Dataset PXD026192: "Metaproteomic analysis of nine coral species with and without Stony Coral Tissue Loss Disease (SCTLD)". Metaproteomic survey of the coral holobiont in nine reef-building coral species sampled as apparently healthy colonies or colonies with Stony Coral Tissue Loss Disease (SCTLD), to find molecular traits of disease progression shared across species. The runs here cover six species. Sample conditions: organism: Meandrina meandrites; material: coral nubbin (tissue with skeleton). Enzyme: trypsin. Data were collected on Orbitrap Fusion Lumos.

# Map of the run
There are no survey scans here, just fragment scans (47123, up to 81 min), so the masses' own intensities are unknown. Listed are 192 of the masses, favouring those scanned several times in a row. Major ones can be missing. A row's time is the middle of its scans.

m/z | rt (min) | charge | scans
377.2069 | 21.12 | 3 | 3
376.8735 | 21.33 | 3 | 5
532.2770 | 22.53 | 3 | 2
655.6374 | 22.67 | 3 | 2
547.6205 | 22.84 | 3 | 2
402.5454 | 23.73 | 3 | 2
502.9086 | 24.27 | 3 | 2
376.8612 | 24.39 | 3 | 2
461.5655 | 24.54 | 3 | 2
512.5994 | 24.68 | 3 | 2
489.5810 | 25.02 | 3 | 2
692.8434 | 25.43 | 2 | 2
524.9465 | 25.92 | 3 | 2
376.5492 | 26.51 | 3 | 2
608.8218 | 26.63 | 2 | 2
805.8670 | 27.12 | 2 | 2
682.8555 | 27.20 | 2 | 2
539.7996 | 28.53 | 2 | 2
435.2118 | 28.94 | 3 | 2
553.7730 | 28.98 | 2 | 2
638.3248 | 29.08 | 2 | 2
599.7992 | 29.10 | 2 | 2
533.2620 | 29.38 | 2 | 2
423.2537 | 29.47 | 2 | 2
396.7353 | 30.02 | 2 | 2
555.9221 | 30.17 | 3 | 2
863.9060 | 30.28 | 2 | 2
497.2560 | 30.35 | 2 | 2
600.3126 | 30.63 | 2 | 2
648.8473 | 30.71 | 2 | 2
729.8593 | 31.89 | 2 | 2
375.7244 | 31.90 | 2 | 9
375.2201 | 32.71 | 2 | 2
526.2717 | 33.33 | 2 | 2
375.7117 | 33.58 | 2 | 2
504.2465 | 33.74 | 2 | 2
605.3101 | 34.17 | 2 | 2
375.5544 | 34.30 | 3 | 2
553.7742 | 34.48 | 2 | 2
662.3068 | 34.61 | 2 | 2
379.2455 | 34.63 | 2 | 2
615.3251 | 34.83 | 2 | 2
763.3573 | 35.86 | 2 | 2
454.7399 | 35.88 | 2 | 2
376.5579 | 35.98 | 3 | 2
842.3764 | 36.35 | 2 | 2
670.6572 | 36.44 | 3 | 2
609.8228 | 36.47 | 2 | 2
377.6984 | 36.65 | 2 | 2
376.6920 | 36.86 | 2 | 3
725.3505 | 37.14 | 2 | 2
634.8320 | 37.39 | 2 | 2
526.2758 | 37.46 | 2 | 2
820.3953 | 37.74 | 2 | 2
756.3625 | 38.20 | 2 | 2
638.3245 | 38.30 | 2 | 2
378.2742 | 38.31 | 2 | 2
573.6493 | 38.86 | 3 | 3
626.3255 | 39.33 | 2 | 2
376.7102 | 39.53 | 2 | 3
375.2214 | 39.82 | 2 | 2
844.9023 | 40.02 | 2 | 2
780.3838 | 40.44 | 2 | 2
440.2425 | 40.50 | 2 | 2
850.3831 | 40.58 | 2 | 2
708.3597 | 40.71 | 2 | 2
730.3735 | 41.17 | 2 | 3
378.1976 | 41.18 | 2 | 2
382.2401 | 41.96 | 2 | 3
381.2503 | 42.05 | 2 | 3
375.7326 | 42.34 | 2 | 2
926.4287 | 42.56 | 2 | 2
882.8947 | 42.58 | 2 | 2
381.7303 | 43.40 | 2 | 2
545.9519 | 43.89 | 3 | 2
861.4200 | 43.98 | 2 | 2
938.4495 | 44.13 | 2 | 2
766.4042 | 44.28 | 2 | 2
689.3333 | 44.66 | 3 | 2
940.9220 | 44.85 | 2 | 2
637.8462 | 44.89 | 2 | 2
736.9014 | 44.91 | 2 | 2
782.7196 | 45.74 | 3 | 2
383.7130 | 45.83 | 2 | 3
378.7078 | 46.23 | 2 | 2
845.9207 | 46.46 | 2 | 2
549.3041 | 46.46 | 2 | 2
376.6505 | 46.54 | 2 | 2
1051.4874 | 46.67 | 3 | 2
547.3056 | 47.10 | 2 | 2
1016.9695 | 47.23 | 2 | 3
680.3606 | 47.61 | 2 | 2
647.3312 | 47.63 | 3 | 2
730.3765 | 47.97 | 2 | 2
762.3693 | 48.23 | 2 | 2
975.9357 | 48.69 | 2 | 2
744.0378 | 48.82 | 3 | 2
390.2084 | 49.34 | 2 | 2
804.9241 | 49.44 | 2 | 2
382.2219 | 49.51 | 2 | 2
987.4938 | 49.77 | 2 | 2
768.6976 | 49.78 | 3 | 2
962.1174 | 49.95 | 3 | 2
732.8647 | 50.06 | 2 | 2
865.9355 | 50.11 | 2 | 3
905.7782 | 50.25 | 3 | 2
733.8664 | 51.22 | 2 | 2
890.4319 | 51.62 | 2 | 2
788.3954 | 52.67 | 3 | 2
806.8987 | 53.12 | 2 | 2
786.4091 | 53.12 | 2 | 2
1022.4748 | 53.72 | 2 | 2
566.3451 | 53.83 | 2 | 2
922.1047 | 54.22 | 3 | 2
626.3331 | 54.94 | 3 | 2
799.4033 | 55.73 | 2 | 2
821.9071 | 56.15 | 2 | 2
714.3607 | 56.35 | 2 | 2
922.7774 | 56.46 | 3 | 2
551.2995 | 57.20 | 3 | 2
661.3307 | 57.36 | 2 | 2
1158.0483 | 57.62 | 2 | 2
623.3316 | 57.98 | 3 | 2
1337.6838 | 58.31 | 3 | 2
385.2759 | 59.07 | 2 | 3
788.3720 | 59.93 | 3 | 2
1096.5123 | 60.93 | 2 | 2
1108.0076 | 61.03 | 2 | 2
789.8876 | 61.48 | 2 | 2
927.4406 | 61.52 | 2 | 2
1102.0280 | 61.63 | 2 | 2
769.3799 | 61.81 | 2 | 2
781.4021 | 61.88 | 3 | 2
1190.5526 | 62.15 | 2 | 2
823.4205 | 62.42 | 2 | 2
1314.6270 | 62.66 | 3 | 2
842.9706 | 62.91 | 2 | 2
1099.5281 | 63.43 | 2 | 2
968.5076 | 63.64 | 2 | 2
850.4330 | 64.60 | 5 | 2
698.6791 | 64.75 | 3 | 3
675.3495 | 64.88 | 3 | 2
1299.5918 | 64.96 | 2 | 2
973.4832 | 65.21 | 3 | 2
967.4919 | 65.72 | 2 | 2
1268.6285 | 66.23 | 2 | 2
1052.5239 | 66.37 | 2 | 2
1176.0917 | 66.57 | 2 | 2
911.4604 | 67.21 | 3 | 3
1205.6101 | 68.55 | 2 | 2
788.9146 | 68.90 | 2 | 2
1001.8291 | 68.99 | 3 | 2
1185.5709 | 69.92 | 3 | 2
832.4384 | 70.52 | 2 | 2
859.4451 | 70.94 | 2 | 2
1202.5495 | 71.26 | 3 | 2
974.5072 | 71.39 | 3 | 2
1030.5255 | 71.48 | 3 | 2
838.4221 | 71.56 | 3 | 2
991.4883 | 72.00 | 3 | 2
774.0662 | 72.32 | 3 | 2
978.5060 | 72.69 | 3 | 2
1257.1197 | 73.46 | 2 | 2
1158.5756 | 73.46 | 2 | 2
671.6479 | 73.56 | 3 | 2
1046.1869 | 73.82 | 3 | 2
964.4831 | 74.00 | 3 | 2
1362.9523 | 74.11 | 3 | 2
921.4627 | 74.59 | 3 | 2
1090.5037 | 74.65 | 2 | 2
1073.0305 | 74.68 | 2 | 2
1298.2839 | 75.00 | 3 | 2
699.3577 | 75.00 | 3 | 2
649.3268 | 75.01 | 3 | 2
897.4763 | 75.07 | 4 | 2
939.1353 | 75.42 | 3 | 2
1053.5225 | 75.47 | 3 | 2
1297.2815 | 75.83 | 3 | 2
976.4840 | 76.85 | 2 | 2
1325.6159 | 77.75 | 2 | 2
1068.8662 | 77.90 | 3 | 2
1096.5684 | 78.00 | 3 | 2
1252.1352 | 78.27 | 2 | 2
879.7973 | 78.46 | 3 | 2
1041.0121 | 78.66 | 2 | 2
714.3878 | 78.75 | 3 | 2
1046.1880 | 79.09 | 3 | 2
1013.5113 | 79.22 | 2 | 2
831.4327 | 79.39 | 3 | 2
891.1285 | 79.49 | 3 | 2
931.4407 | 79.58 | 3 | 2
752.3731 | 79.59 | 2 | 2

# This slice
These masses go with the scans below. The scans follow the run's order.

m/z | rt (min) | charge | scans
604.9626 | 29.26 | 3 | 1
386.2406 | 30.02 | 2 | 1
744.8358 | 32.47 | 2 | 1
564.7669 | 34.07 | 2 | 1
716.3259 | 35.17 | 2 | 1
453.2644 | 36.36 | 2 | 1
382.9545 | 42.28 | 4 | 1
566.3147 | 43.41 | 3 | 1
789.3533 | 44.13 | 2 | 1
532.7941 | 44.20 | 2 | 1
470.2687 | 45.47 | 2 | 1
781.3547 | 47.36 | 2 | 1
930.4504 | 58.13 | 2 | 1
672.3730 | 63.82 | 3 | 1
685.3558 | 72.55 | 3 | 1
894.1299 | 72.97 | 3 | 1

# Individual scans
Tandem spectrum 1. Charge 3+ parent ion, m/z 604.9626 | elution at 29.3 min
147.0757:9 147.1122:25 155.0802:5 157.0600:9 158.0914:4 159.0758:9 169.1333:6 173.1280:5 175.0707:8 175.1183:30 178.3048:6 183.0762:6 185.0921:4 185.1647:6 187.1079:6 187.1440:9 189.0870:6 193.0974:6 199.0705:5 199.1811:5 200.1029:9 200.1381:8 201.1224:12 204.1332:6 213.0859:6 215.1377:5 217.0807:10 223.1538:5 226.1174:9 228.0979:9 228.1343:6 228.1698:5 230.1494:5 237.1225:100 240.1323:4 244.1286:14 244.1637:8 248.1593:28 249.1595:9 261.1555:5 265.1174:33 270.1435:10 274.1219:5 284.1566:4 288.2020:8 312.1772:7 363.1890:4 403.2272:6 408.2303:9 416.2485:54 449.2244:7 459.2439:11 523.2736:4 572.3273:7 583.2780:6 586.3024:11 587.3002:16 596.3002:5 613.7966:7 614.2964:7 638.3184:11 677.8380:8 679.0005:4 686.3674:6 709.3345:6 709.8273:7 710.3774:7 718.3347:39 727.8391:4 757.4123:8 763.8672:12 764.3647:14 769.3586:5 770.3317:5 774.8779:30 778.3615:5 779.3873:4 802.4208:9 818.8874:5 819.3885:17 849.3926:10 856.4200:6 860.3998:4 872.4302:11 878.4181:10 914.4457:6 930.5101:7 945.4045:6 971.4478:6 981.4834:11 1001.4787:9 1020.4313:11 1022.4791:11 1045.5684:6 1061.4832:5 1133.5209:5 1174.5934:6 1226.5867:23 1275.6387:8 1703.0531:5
Best candidate: TYIC(cam)TEDKGESIPTAK (prob. 98%)
Annotation: y1 = 147.1122; y2-H2O = 200.1381; y2-NH3 = 201.1224; a2 = 237.1225; b2 = 265.1174; int(PTA) = 270.1435; y4 = 416.2485; y10^2 = 523.2736; y12^2 = 638.3184; y13-H2O^2 = 709.3345; y13-NH3^2 = 709.8273; y13^2 = 718.3347; y14^2 = 774.8779; y8 = 802.4208; y15^2 = 856.4200; y9 = 930.5101; y10 = 1045.5684; y11 = 1174.5934; y12 = 1275.6387

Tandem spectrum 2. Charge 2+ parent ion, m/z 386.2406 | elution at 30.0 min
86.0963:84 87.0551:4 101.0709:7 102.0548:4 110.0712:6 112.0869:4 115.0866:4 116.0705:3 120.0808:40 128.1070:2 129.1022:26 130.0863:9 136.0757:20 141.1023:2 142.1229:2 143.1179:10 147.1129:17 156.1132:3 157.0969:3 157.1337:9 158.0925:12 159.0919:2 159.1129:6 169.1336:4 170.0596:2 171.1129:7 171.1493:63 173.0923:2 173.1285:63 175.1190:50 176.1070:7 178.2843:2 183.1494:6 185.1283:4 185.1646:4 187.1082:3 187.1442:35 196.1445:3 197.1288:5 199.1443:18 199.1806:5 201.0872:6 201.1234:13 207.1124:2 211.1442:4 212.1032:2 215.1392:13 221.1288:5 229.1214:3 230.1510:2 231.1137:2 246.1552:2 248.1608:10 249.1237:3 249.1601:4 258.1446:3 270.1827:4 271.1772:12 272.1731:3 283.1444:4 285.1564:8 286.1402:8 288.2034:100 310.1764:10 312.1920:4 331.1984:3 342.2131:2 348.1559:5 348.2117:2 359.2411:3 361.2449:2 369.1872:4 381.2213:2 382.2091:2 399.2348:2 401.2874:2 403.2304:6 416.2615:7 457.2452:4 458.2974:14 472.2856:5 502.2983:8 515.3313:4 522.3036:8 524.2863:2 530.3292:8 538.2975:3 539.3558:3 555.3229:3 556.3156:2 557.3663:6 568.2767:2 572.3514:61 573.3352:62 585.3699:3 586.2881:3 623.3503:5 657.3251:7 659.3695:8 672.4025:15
Best candidate: VVAVDLR (prob. 98%)
Annotation: imm. L/I = 86.0963; imm. R-NH3 = 112.0869; int(VA-CO) = 143.1179; y1-NH3 = 158.0925; int(VA) = 171.1129; a2 = 171.1493; y1 = 175.1190; b2 = 199.1443; b3 = 270.1827; y2-NH3 = 271.1772; int(AVD) = 286.1402; y2 = 288.2034; y3 = 403.2304; y4 = 502.2983; y5-H2O = 555.3229; y5 = 573.3352; y6 = 672.4025

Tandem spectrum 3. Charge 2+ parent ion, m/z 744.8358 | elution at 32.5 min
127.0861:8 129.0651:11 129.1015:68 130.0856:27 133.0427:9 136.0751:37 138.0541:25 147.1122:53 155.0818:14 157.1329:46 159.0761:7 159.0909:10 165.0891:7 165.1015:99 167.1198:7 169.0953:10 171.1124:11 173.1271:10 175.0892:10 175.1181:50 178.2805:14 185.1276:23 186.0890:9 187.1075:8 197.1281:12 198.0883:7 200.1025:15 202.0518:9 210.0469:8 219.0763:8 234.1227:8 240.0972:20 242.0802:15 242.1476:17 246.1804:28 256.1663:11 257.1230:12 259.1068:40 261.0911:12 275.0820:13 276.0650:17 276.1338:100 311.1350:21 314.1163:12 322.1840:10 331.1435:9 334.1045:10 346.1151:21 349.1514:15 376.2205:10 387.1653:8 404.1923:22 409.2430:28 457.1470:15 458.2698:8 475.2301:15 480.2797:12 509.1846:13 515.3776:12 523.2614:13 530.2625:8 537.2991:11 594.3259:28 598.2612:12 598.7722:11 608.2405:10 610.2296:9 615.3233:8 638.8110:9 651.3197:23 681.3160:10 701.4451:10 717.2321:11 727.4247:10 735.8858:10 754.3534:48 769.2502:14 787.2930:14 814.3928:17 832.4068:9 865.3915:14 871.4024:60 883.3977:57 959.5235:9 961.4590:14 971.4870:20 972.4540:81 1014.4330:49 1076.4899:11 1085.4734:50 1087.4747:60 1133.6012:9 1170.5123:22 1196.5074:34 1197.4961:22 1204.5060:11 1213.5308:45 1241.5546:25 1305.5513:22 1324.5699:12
Best candidate: FQQAMEC(cam)GGAYVK (prob. 99%)
Annotation: y1-H2O = 129.1015; y1-NH3 = 130.0856; imm. C(cam) = 133.0427; imm. Y = 136.0751; y1 = 147.1122; y2 = 246.1804; b2-NH3 = 259.1068; int(C(cam)GG) = 275.0820; b2 = 276.1338; int(QAM) = 331.1435; int(C(cam)GGA) = 346.1151; int(GGAY) = 349.1514; b3-NH3 = 387.1653; b3 = 404.1923; y3 = 409.2430; b4 = 475.2301; y4 = 480.2797; y5 = 537.2991; y6 = 594.3259; y11-H2O^2 = 598.2612; y7 = 754.3534; y8-H2O = 865.3915; y8 = 883.3977; y9 = 1014.4330; y10 = 1085.4734; y11-NH3 = 1196.5074; y11 = 1213.5308

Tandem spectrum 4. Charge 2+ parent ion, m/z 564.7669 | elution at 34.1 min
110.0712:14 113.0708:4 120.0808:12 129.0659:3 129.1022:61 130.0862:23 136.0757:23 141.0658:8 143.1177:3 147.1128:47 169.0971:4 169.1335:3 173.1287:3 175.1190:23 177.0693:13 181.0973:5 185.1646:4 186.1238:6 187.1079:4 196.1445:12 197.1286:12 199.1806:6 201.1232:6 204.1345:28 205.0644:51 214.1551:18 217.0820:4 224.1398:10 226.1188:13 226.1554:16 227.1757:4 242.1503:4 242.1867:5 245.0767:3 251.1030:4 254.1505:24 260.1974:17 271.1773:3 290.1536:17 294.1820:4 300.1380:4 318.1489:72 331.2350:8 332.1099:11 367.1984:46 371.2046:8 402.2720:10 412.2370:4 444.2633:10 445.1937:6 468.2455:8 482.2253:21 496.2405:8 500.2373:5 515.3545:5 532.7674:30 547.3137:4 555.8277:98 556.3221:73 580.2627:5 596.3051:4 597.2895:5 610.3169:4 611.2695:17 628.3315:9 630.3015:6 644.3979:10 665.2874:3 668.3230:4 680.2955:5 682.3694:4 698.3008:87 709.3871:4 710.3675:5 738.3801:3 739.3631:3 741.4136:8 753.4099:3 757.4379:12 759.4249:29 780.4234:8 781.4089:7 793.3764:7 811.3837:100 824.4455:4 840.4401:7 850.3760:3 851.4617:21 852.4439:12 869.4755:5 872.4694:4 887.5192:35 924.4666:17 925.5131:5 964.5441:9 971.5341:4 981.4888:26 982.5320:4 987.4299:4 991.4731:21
Best candidate: M(ox)GLLSEDYGK (prob. 99%)
Annotation: y1-H2O = 129.1022; y1-NH3 = 130.0862; imm. Y = 136.0757; b2-CH4SO = 141.0658; y1 = 147.1128; int(LS-CO) = 173.1287; a2 = 177.0693; y2-H2O = 186.1238; y2-NH3 = 187.1079; int(LL-CO) = 199.1806; int(LS) = 201.1232; y2 = 204.1345; b2 = 205.0644; int(SE) = 217.0820; int(LL) = 227.1757; int(ED) = 245.0767; b3-CH4SO = 254.1505; a3 = 290.1536; b3-H2O = 300.1380; b3 = 318.1489; int(SED) = 332.1099; y3 = 367.1984; int(LSED) = 445.1937; y4 = 482.2253; prec-CH4SO^2 = 532.7674; y5 = 611.2695; y6-H2O = 680.2955; y6 = 698.3008; y7-H2O = 793.3764; y7 = 811.3837; y8 = 924.4666; y9 = 981.4888

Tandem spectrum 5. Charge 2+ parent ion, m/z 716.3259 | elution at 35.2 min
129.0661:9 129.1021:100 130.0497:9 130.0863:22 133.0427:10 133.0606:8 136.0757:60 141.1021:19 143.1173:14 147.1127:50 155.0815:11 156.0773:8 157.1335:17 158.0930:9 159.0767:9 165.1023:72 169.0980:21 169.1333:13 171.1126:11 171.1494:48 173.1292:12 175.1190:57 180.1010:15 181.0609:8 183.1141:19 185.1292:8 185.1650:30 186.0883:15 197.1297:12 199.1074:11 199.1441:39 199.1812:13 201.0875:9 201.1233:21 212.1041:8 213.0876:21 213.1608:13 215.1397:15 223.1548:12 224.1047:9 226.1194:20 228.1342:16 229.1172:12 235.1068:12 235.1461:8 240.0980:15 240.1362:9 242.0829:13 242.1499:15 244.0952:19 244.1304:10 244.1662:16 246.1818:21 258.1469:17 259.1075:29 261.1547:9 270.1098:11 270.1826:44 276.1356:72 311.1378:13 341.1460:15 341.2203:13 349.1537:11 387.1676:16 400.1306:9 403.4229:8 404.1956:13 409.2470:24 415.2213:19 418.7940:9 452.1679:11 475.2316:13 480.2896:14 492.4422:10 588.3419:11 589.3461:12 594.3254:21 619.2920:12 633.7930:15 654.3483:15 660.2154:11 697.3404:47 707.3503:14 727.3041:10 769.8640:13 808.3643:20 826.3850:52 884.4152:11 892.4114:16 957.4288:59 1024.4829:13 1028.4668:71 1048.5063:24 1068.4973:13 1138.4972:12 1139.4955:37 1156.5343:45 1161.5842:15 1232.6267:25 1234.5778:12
Relative to scan 3, the neutral mass is about 57.02 Da lighter. The peaks in common include that scan's b2, b3, b4, y1, y2, y3, y4 and y6. Moved by the same mass: scan 3's y7 to 697.3404, y8 to 826.3850, y9 to 957.4288, y10 to 1028.4668, y11 to 1156.5343.
Best candidate: FQQAMECGGAYVK (prob. 99%)
Annotation: y1-H2O = 129.1021; y1-NH3 = 130.0863; imm. Y = 136.0757; y1 = 147.1127; int(GGA) = 186.0883; y2 = 246.1818; b2-NH3 = 259.1075; b2 = 276.1356; int(GGAY) = 349.1537; b3-NH3 = 387.1676; b3 = 404.1956; y3 = 409.2470; b4 = 475.2316; y4 = 480.2896; y6 = 594.3254; y12-H2O^2 = 633.7930; y7 = 697.3404; y8-H2O = 808.3643; y8 = 826.3850; y9 = 957.4288; y10 = 1028.4668; y11-H2O = 1138.4972; y11-NH3 = 1139.4955; y11 = 1156.5343

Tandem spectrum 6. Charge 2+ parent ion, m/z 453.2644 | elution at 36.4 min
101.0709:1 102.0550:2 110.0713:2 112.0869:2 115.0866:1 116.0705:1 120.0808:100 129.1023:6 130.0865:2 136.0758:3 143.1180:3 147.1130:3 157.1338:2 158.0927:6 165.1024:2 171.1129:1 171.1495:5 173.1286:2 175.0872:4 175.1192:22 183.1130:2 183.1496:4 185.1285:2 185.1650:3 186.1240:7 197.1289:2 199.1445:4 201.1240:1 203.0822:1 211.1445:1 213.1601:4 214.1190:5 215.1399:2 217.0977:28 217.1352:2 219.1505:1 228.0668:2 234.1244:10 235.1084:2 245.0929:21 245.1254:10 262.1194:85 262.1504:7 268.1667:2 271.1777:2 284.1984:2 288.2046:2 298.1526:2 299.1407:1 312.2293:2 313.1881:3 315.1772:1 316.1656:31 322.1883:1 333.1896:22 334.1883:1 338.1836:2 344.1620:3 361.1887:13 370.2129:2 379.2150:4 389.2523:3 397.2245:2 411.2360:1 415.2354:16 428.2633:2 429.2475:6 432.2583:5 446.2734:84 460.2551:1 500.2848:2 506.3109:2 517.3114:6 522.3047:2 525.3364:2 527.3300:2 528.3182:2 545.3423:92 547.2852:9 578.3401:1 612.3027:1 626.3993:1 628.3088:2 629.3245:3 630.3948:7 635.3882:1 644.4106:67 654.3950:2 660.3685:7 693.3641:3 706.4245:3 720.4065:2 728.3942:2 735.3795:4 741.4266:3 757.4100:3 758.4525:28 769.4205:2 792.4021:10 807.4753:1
Best candidate: FNVVLASR (prob. 99%)
Annotation: imm. R-NH3 = 112.0869; imm. F = 120.0808; int(LA-CO) = 157.1338; y1-NH3 = 158.0927; int(VV-CO) = 171.1495; y1 = 175.1192; int(LA) = 185.1285; int(VL-CO) = 185.1650; int(NV-CO) = 186.1240; int(VV) = 199.1445; int(VL) = 213.1601; int(NV) = 214.1190; a2 = 234.1244; b2-NH3 = 245.0929; y2-NH3 = 245.1254; b2 = 262.1194; y2 = 262.1504; int(VLA) = 284.1984; int(VVL) = 312.2293; int(NVV) = 313.1881; y3-H2O = 315.1772; y3-NH3 = 316.1656; y3 = 333.1896; b3-NH3 = 344.1620; b3 = 361.1887; y4-H2O = 428.2633; y4-NH3 = 429.2475; a4 = 432.2583; y4 = 446.2734; b4 = 460.2551; y5-H2O = 527.3300; y5-NH3 = 528.3182; y5 = 545.3423; y6-H2O = 626.3993; y6 = 644.4106; y7-NH3 = 741.4266; y7 = 758.4525

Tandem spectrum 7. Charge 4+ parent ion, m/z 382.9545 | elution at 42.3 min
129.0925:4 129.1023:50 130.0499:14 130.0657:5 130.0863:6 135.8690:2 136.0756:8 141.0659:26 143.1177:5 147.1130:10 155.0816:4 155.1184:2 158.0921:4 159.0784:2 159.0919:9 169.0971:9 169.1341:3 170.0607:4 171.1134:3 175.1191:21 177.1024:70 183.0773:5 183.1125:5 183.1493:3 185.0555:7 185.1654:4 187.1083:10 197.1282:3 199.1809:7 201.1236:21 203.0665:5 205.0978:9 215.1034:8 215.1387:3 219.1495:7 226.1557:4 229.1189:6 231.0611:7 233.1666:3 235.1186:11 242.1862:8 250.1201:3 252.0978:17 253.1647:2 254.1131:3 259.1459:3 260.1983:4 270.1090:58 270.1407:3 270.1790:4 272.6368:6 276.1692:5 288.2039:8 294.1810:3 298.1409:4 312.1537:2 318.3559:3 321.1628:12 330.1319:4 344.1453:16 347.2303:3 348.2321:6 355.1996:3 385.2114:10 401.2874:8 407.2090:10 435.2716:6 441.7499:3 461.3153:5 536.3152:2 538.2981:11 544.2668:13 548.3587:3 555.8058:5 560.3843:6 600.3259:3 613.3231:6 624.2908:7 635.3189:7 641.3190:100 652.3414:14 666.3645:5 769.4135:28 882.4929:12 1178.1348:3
Best candidate: GFVDDIIKPHMTR (prob. 99%)
Annotation: y1-NH3 = 158.0921; y1 = 175.1191; a2 = 177.1024; b2 = 205.0978; y4^2 = 272.6368; y2 = 276.1692; y5-H2O^2 = 312.1537; y5^2 = 321.1628; int(VDD) = 330.1319; int(DDI) = 344.1453; y6^2 = 385.2114; y3 = 407.2090; y7^2 = 441.7499; y4 = 544.2668; y9^2 = 555.8058; y10^2 = 613.3231; y5-NH3 = 624.2908; y5 = 641.3190; y6 = 769.4135; y7 = 882.4929

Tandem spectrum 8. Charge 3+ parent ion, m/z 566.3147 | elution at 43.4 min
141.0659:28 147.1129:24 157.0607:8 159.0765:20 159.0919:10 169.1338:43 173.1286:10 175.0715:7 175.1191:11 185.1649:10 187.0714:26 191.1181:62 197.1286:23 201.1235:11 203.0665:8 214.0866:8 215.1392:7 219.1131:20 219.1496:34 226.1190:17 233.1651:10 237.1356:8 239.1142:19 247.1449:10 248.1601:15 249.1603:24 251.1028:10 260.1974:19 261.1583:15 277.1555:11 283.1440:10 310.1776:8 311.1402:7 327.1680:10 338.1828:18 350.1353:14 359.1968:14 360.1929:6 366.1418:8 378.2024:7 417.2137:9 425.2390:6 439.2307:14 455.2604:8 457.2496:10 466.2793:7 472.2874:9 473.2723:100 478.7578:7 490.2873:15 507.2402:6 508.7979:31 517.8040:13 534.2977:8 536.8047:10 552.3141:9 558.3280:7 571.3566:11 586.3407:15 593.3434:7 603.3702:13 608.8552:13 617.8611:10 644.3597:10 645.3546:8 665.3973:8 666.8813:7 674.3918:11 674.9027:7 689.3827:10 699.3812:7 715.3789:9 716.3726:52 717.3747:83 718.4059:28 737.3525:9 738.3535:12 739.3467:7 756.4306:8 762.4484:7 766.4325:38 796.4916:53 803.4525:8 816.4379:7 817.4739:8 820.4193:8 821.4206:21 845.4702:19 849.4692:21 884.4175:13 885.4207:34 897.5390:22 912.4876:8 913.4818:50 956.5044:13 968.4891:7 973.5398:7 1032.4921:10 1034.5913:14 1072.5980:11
Best candidate: ADYITVHTPLIPQTK (prob. 99%)
Annotation: y1 = 147.1129; a2 = 159.0765; b2 = 187.0714; y4^2 = 237.1356; y2 = 248.1601; int(PQT) = 327.1680; int(TVH) = 338.1828; b3 = 350.1353; y3-NH3 = 359.1968; int(YIT-H2O) = 360.1929; int(YIT) = 378.2024; int(TVHT) = 439.2307; y4-H2O = 455.2604; y4 = 473.2723; y9-H2O^2 = 508.7979; y9^2 = 517.8040; y10-H2O^2 = 558.3280; y11-H2O^2 = 608.8552; y11^2 = 617.8611; y12-H2O^2 = 665.3973; y7 = 796.4916; y8 = 897.5390; y9 = 1034.5913

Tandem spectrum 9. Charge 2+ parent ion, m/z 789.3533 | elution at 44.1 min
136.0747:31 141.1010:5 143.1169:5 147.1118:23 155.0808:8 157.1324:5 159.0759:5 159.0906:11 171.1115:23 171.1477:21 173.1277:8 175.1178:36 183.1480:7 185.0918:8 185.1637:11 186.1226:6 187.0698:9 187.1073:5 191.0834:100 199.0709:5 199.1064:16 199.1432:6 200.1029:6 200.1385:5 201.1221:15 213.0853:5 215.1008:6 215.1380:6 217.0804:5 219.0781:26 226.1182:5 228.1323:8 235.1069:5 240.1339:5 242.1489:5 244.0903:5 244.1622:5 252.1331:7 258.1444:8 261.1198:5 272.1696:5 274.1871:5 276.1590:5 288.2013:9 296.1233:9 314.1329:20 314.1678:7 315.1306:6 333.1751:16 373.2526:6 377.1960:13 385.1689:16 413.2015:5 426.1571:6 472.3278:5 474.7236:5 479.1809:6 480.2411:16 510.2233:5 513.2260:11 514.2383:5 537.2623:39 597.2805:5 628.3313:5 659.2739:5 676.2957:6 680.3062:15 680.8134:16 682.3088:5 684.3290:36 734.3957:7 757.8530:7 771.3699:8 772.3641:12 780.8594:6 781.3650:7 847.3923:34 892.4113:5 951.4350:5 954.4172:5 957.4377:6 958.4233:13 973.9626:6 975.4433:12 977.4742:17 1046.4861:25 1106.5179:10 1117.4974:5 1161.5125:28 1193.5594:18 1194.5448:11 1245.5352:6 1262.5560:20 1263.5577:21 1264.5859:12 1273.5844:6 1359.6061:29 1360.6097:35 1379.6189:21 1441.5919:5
Best candidate: M(ox)APTN(deam)AQYFGFGEK (prob. 99%)
Annotation: imm. Y = 136.0747; y1 = 147.1118; b2-CH4SO = 155.0808; int(N(deam)A-CO) = 159.0759; int(PT-CO) = 171.1115; int(N(deam)A) = 187.0698; a2 = 191.0834; int(TN(deam)-H2O) = 199.0709; int(PT) = 199.1064; int(AQ) = 200.1029; int(TN(deam)) = 217.0804; b2 = 219.0781; b3-CH4SO = 252.1331; y2-H2O = 258.1444; int(PTN(deam)-H2O) = 296.1233; int(PTN(deam)) = 314.1329; y3 = 333.1751; int(APTN(deam)) = 385.1689; y4 = 480.2411; int(PTN(deam)AQ) = 513.2260; y5 = 537.2623; y12^2 = 680.3062; y12^2 13C = 680.8134; y6 = 684.3290; y7 = 847.3923; y8-H2O = 957.4377; y8-NH3 = 958.4233; y8 = 975.4433; y9 = 1046.4861; y10 = 1161.5125; y11 = 1262.5560; y11 13C = 1263.5577; y12 = 1359.6061; y12 13C = 1360.6097

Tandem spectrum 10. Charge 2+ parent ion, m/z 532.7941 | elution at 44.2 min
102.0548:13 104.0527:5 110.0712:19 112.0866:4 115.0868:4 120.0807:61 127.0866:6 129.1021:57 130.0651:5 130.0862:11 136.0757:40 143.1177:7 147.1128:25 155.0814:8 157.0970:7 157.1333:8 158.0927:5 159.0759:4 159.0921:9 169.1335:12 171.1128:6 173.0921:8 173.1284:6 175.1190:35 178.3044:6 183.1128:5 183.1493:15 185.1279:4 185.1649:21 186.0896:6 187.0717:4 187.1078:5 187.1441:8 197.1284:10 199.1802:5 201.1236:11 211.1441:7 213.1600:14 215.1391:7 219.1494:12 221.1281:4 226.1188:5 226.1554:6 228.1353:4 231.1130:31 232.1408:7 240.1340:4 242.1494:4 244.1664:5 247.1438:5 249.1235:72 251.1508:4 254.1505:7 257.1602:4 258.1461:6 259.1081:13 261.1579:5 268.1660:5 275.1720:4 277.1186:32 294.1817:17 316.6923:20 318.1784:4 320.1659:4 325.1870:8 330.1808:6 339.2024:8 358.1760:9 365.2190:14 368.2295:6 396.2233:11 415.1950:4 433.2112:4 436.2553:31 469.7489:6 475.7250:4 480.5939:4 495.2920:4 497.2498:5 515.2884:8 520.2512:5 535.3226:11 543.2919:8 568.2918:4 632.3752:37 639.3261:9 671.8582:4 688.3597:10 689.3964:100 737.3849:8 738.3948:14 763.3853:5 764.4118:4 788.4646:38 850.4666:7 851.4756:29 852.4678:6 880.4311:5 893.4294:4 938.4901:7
Best candidate: EFVGPVAAFK (prob. 99%)
Annotation: a1 = 102.0548; imm. F = 120.0807; int(GP-CO) = 127.0866; y1-H2O = 129.1021; y1-NH3 = 130.0862; int(VA-CO) = 143.1177; y1 = 147.1128; int(GP) = 155.0814; int(VG) = 157.0970; int(PV-CO) = 169.1335; int(VA) = 171.1128; int(PV) = 197.1284; int(FV-CO) = 219.1494; int(VAA) = 242.1494; int(FV) = 247.1438; a2 = 249.1235; int(VGP) = 254.1505; b2-H2O = 259.1081; y5^2 = 268.1660; b2 = 277.1186; y2 = 294.1817; y6^2 = 316.6923; int(GPVA) = 325.1870; int(PVAA) = 339.2024; b3-H2O = 358.1760; y3 = 365.2190; b4-H2O = 415.1950; b4 = 433.2112; y4 = 436.2553; y5 = 535.3226; y6 = 632.3752; y7 = 689.3964; y8 = 788.4646

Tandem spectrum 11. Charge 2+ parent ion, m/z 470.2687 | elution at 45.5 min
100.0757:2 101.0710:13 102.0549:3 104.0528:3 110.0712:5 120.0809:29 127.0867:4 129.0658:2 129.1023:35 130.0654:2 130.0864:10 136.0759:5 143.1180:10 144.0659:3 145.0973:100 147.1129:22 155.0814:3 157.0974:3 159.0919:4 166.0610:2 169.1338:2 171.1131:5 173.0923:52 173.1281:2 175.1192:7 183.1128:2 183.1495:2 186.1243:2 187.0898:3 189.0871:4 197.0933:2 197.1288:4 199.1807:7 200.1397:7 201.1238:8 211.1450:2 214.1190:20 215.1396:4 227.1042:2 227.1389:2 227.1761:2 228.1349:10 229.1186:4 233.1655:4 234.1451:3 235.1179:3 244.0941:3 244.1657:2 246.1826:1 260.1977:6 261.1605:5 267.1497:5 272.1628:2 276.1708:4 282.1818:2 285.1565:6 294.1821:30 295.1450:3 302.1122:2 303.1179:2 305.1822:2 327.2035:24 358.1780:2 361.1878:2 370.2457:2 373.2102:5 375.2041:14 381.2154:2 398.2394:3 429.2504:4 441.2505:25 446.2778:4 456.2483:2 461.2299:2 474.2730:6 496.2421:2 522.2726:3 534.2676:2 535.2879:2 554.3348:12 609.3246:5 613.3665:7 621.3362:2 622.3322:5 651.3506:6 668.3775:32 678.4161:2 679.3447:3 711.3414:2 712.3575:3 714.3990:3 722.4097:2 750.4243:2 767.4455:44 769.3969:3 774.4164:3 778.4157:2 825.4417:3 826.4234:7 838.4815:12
Best candidate: TAVNLFFK (prob. 99%)
Annotation: imm. F = 120.0809; y1-H2O = 129.1023; y1-NH3 = 130.0864; int(AV-CO) = 143.1180; a2 = 145.0973; y1 = 147.1129; b2-H2O = 155.0814; int(AV) = 171.1131; b2 = 173.0923; int(VN-CO) = 186.1243; int(NL-CO) = 200.1397; int(VN) = 214.1190; int(NL) = 228.1349; int(LF-CO) = 233.1655; a3 = 244.1657; int(LF) = 261.1605; int(FF-CO) = 267.1497; b3 = 272.1628; y2-H2O = 276.1708; int(AVN) = 285.1565; y2 = 294.1821; int(FF) = 295.1450; int(VNL) = 327.2035; int(NLF) = 375.2041; int(AVNL) = 398.2394; y3 = 441.2505; int(VNLF) = 474.2730; int(NLFF) = 522.2726; y4 = 554.3348; y5-NH3 = 651.3506; y5 = 668.3775; y6-NH3 = 750.4243; y6 = 767.4455; y7 = 838.4815

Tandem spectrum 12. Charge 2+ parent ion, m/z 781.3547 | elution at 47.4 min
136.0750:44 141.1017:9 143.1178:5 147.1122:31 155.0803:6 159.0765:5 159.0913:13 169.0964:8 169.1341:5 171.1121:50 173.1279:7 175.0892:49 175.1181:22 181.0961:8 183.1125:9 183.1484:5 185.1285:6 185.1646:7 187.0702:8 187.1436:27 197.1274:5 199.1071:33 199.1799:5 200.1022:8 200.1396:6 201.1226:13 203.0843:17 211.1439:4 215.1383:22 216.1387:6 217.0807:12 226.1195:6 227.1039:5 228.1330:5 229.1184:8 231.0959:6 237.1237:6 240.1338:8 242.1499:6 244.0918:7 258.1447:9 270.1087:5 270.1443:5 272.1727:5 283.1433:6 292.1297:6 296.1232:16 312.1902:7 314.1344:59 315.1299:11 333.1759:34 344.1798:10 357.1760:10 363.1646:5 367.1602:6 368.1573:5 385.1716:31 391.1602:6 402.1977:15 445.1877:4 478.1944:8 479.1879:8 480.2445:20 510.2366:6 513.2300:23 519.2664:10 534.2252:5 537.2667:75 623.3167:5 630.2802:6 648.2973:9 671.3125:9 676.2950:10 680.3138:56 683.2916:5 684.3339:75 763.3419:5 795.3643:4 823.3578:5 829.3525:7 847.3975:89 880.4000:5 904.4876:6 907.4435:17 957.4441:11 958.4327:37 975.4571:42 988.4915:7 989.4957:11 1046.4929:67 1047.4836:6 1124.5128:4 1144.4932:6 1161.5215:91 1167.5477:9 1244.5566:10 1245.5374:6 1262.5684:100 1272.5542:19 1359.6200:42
Relative to scan 9, this peptide measures about 16.00 Da lighter. Shared peaks include that scan's y6, y7, y8, y9, y10, y11, y12 and y12^2. Shifted by that mass: that scan's b2 to 203.0843.
Best candidate: MAPTN(deam)AQYFGFGEK (prob. 98%)
Annotation: imm. Y = 136.0750; int(AP-CO) = 141.1017; y1 = 147.1122; int(N(deam)A-CO) = 159.0765; int(AP) = 169.0964; int(PT-CO) = 171.1121; a2 = 175.0892; int(PT-H2O) = 181.0961; int(N(deam)A) = 187.0702; int(PT) = 199.1071; int(AQ) = 200.1022; b2 = 203.0843; int(TN(deam)) = 217.0807; y2-H2O = 258.1447; int(APT) = 270.1443; int(QY) = 292.1297; int(PTN(deam)-H2O) = 296.1232; int(PTN(deam)) = 314.1344; int(N(deam)AQ) = 315.1299; y3 = 333.1759; int(AQY) = 363.1646; int(YFG) = 368.1573; int(APTN(deam)) = 385.1716; int(GFGE) = 391.1602; int(N(deam)AQY) = 478.1944; y4 = 480.2445; int(AQYF) = 510.2366; int(PTN(deam)AQ) = 513.2300; y5 = 537.2667; y12-H2O^2 = 671.3125; int(PTN(deam)AQY) = 676.2950; y12^2 = 680.3138; y6 = 684.3339; y7 = 847.3975; y8-H2O = 957.4441; y8-NH3 = 958.4327; y8 = 975.4571; y9 = 1046.4929; y10-NH3 = 1144.4932; y10 = 1161.5215; y11-H2O = 1244.5566; y11-NH3 = 1245.5374; y11 = 1262.5684; y12 = 1359.6200

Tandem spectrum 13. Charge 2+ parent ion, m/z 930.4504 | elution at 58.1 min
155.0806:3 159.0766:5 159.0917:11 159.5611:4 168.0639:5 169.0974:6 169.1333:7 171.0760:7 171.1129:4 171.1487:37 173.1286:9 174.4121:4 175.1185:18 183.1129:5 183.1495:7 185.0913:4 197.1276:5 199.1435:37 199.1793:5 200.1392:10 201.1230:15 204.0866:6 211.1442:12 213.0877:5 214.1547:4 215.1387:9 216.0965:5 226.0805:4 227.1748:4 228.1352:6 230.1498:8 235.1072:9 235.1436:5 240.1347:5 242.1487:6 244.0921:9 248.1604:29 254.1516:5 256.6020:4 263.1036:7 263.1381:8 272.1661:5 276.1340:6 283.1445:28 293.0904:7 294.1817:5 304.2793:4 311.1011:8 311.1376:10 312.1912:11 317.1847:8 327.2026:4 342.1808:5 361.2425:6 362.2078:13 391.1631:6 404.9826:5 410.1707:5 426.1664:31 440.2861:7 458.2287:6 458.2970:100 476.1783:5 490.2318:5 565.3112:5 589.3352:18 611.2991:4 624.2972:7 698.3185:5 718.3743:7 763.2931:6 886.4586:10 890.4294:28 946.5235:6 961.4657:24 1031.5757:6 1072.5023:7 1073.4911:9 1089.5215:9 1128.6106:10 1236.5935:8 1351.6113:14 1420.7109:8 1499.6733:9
Best candidate: VVYFDFQAGDEMPLTK (prob. 99%)
Annotation: a2 = 171.1487; int(PL-CO) = 183.1495; int(LT-H2O) = 197.1276; b2 = 199.1435; int(PL) = 211.1442; int(LT) = 215.1387; y2-H2O = 230.1498; int(FD-CO) = 235.1072; int(VY-CO) = 235.1436; int(AGD) = 244.0921; y2 = 248.1604; int(FD) = 263.1036; int(VY) = 263.1381; int(FQ) = 276.1340; int(YF-CO) = 283.1445; int(PLT-H2O) = 294.1817; int(YF) = 311.1376; int(PLT) = 312.1912; y3 = 361.2425; b3 = 362.2078; int(DFQ) = 391.1631; int(FDF) = 410.1707; int(YFD) = 426.1664; y4-H2O = 440.2861; y4 = 458.2970; y5 = 589.3352; b5 = 624.2972; y6 = 718.3743; y8 = 890.4294; y9 = 961.4657; y10-NH3 = 1072.5023; y10 = 1089.5215; y11 = 1236.5935; y12 = 1351.6113

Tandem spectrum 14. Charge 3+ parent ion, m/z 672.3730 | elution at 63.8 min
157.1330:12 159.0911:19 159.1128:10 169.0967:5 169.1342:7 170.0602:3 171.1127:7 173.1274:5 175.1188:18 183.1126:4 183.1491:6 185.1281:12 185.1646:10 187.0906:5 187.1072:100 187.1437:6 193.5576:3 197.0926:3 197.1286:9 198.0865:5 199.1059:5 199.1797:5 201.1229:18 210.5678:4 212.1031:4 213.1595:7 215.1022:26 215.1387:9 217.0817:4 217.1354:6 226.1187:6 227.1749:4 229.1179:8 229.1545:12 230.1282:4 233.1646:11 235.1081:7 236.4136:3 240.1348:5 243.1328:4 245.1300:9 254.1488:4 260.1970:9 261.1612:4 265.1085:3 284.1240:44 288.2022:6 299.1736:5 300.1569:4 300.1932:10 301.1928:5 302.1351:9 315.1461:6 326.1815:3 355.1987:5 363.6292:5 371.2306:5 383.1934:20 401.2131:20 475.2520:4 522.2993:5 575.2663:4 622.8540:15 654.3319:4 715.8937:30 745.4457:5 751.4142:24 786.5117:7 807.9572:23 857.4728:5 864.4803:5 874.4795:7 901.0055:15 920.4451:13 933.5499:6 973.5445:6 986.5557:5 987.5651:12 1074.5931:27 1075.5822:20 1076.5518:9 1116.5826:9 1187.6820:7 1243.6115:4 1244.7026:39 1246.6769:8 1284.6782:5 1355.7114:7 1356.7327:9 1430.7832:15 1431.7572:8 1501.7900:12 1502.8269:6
Best candidate: DVSVIAWGLSLERPTMIK (prob. 99%)
Annotation: int(IA-CO) = 157.1330; imm. W = 159.0911; int(GL) = 171.1127; int(LS-CO) = 173.1274; int(LS-H2O) = 183.1126; int(IA) = 185.1281; int(VI-CO) = 185.1646; a2 = 187.1072; b2-H2O = 197.0926; int(PT) = 199.1059; int(LS) = 201.1229; int(VI) = 213.1595; b2 = 215.1022; int(LE-CO) = 215.1387; int(MI-CO) = 217.1354; int(LE) = 243.1328; int(MI) = 245.1300; y2 = 260.1970; b3-H2O = 284.1240; int(SVI) = 300.1932; b3 = 302.1351; int(AWG) = 315.1461; int(SVIA) = 371.2306; b4-H2O = 383.1934; y11^2 = 622.8540; y12^2 = 715.8937; y6 = 745.4457; y13^2 = 751.4142; y14^2 = 807.9572; y7 = 874.4795; y16^2 = 901.0055; y8 = 987.5651; y9 = 1074.5931; y10 = 1187.6820; y11 = 1244.7026; y12 = 1430.7832

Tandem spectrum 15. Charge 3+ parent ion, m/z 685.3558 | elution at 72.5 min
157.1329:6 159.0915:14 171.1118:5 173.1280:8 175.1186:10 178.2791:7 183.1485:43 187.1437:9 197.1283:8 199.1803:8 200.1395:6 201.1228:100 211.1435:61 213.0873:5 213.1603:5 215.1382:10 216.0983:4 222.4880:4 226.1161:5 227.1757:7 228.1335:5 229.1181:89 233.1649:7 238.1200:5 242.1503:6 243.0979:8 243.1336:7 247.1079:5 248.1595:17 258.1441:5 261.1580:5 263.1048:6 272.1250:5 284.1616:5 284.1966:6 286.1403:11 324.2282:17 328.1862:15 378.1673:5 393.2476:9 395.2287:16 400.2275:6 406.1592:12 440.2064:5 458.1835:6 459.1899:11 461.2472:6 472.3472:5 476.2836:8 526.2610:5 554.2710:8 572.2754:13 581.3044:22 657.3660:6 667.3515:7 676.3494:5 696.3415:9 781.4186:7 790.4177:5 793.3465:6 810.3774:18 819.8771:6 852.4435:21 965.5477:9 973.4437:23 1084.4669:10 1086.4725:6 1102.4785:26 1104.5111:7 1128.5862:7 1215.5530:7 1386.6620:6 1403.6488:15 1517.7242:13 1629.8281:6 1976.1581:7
Best candidate: DLVPLISTLEYNDWFTK (prob. 99%)
Annotation: imm. W = 159.0915; int(PL-CO) = 183.1485; int(TL-CO) = 187.1437; int(VP) = 197.1283; int(LI-CO) = 199.1803; a2 = 201.1228; int(PL) = 211.1435; int(LV) = 213.1603; int(TL) = 215.1382; int(LI) = 227.1757; b2 = 229.1181; int(LE) = 243.1336; y2 = 248.1595; int(PLI) = 324.2282; b3 = 328.1862; y3 = 395.2287; y4 = 581.3044; y5 = 696.3415; y6-NH3 = 793.3465; y6 = 810.3774; y7 = 973.4437; y8-H2O = 1084.4669; y8 = 1102.4785; y9 = 1215.5530; y11 = 1403.6488; y13 = 1629.8281

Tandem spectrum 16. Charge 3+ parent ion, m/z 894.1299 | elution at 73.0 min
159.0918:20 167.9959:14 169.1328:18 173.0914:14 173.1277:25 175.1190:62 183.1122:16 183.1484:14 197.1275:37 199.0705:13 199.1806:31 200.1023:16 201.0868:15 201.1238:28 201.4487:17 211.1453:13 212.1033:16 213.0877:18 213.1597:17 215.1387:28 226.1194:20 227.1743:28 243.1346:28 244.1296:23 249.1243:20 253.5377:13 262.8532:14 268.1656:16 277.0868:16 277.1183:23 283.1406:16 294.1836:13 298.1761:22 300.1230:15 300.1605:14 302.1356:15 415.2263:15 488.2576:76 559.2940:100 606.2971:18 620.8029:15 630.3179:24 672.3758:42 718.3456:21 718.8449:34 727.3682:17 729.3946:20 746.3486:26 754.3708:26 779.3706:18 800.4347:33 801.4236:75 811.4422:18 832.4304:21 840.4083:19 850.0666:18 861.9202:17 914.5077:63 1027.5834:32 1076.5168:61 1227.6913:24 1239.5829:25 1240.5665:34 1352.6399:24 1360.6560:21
Best candidate: APVYQAAVM(ox)EYLTAEILELAGNAAR (prob. 99%)
Annotation: y1 = 175.1190; b3 = 268.1656; int(TAE) = 302.1356; y5 = 488.2576; b5 = 559.2940; b6 = 630.3179; y7 = 672.3758; b8 = 800.4347; y8 = 801.4236; y9 = 914.5077; y10 = 1027.5834; b10 = 1076.5168; y12 = 1227.6913; b11 = 1239.5829; b12 = 1352.6399

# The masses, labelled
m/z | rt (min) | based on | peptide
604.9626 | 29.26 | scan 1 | TYIC(cam)TEDKGESIPTAK
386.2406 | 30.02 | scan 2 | VVAVDLR
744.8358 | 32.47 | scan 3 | FQQAMEC(cam)GGAYVK
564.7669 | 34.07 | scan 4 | M(ox)GLLSEDYGK
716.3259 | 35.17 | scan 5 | FQQAMECGGAYVK
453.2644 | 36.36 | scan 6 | FNVVLASR
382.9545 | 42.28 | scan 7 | GFVDDIIKPHMTR
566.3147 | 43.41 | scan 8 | ADYITVHTPLIPQTK
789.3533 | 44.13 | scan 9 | M(ox)APTN(deam)AQYFGFGEK
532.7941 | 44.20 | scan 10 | EFVGPVAAFK
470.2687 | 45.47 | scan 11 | TAVNLFFK
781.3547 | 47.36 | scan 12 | MAPTN(deam)AQYFGFGEK
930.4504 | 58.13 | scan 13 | VVYFDFQAGDEMPLTK
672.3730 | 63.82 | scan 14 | DVSVIAWGLSLERPTMIK
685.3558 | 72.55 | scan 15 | DLVPLISTLEYNDWFTK
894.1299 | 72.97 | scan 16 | APVYQAAVM(ox)EYLTAEILELAGNAAR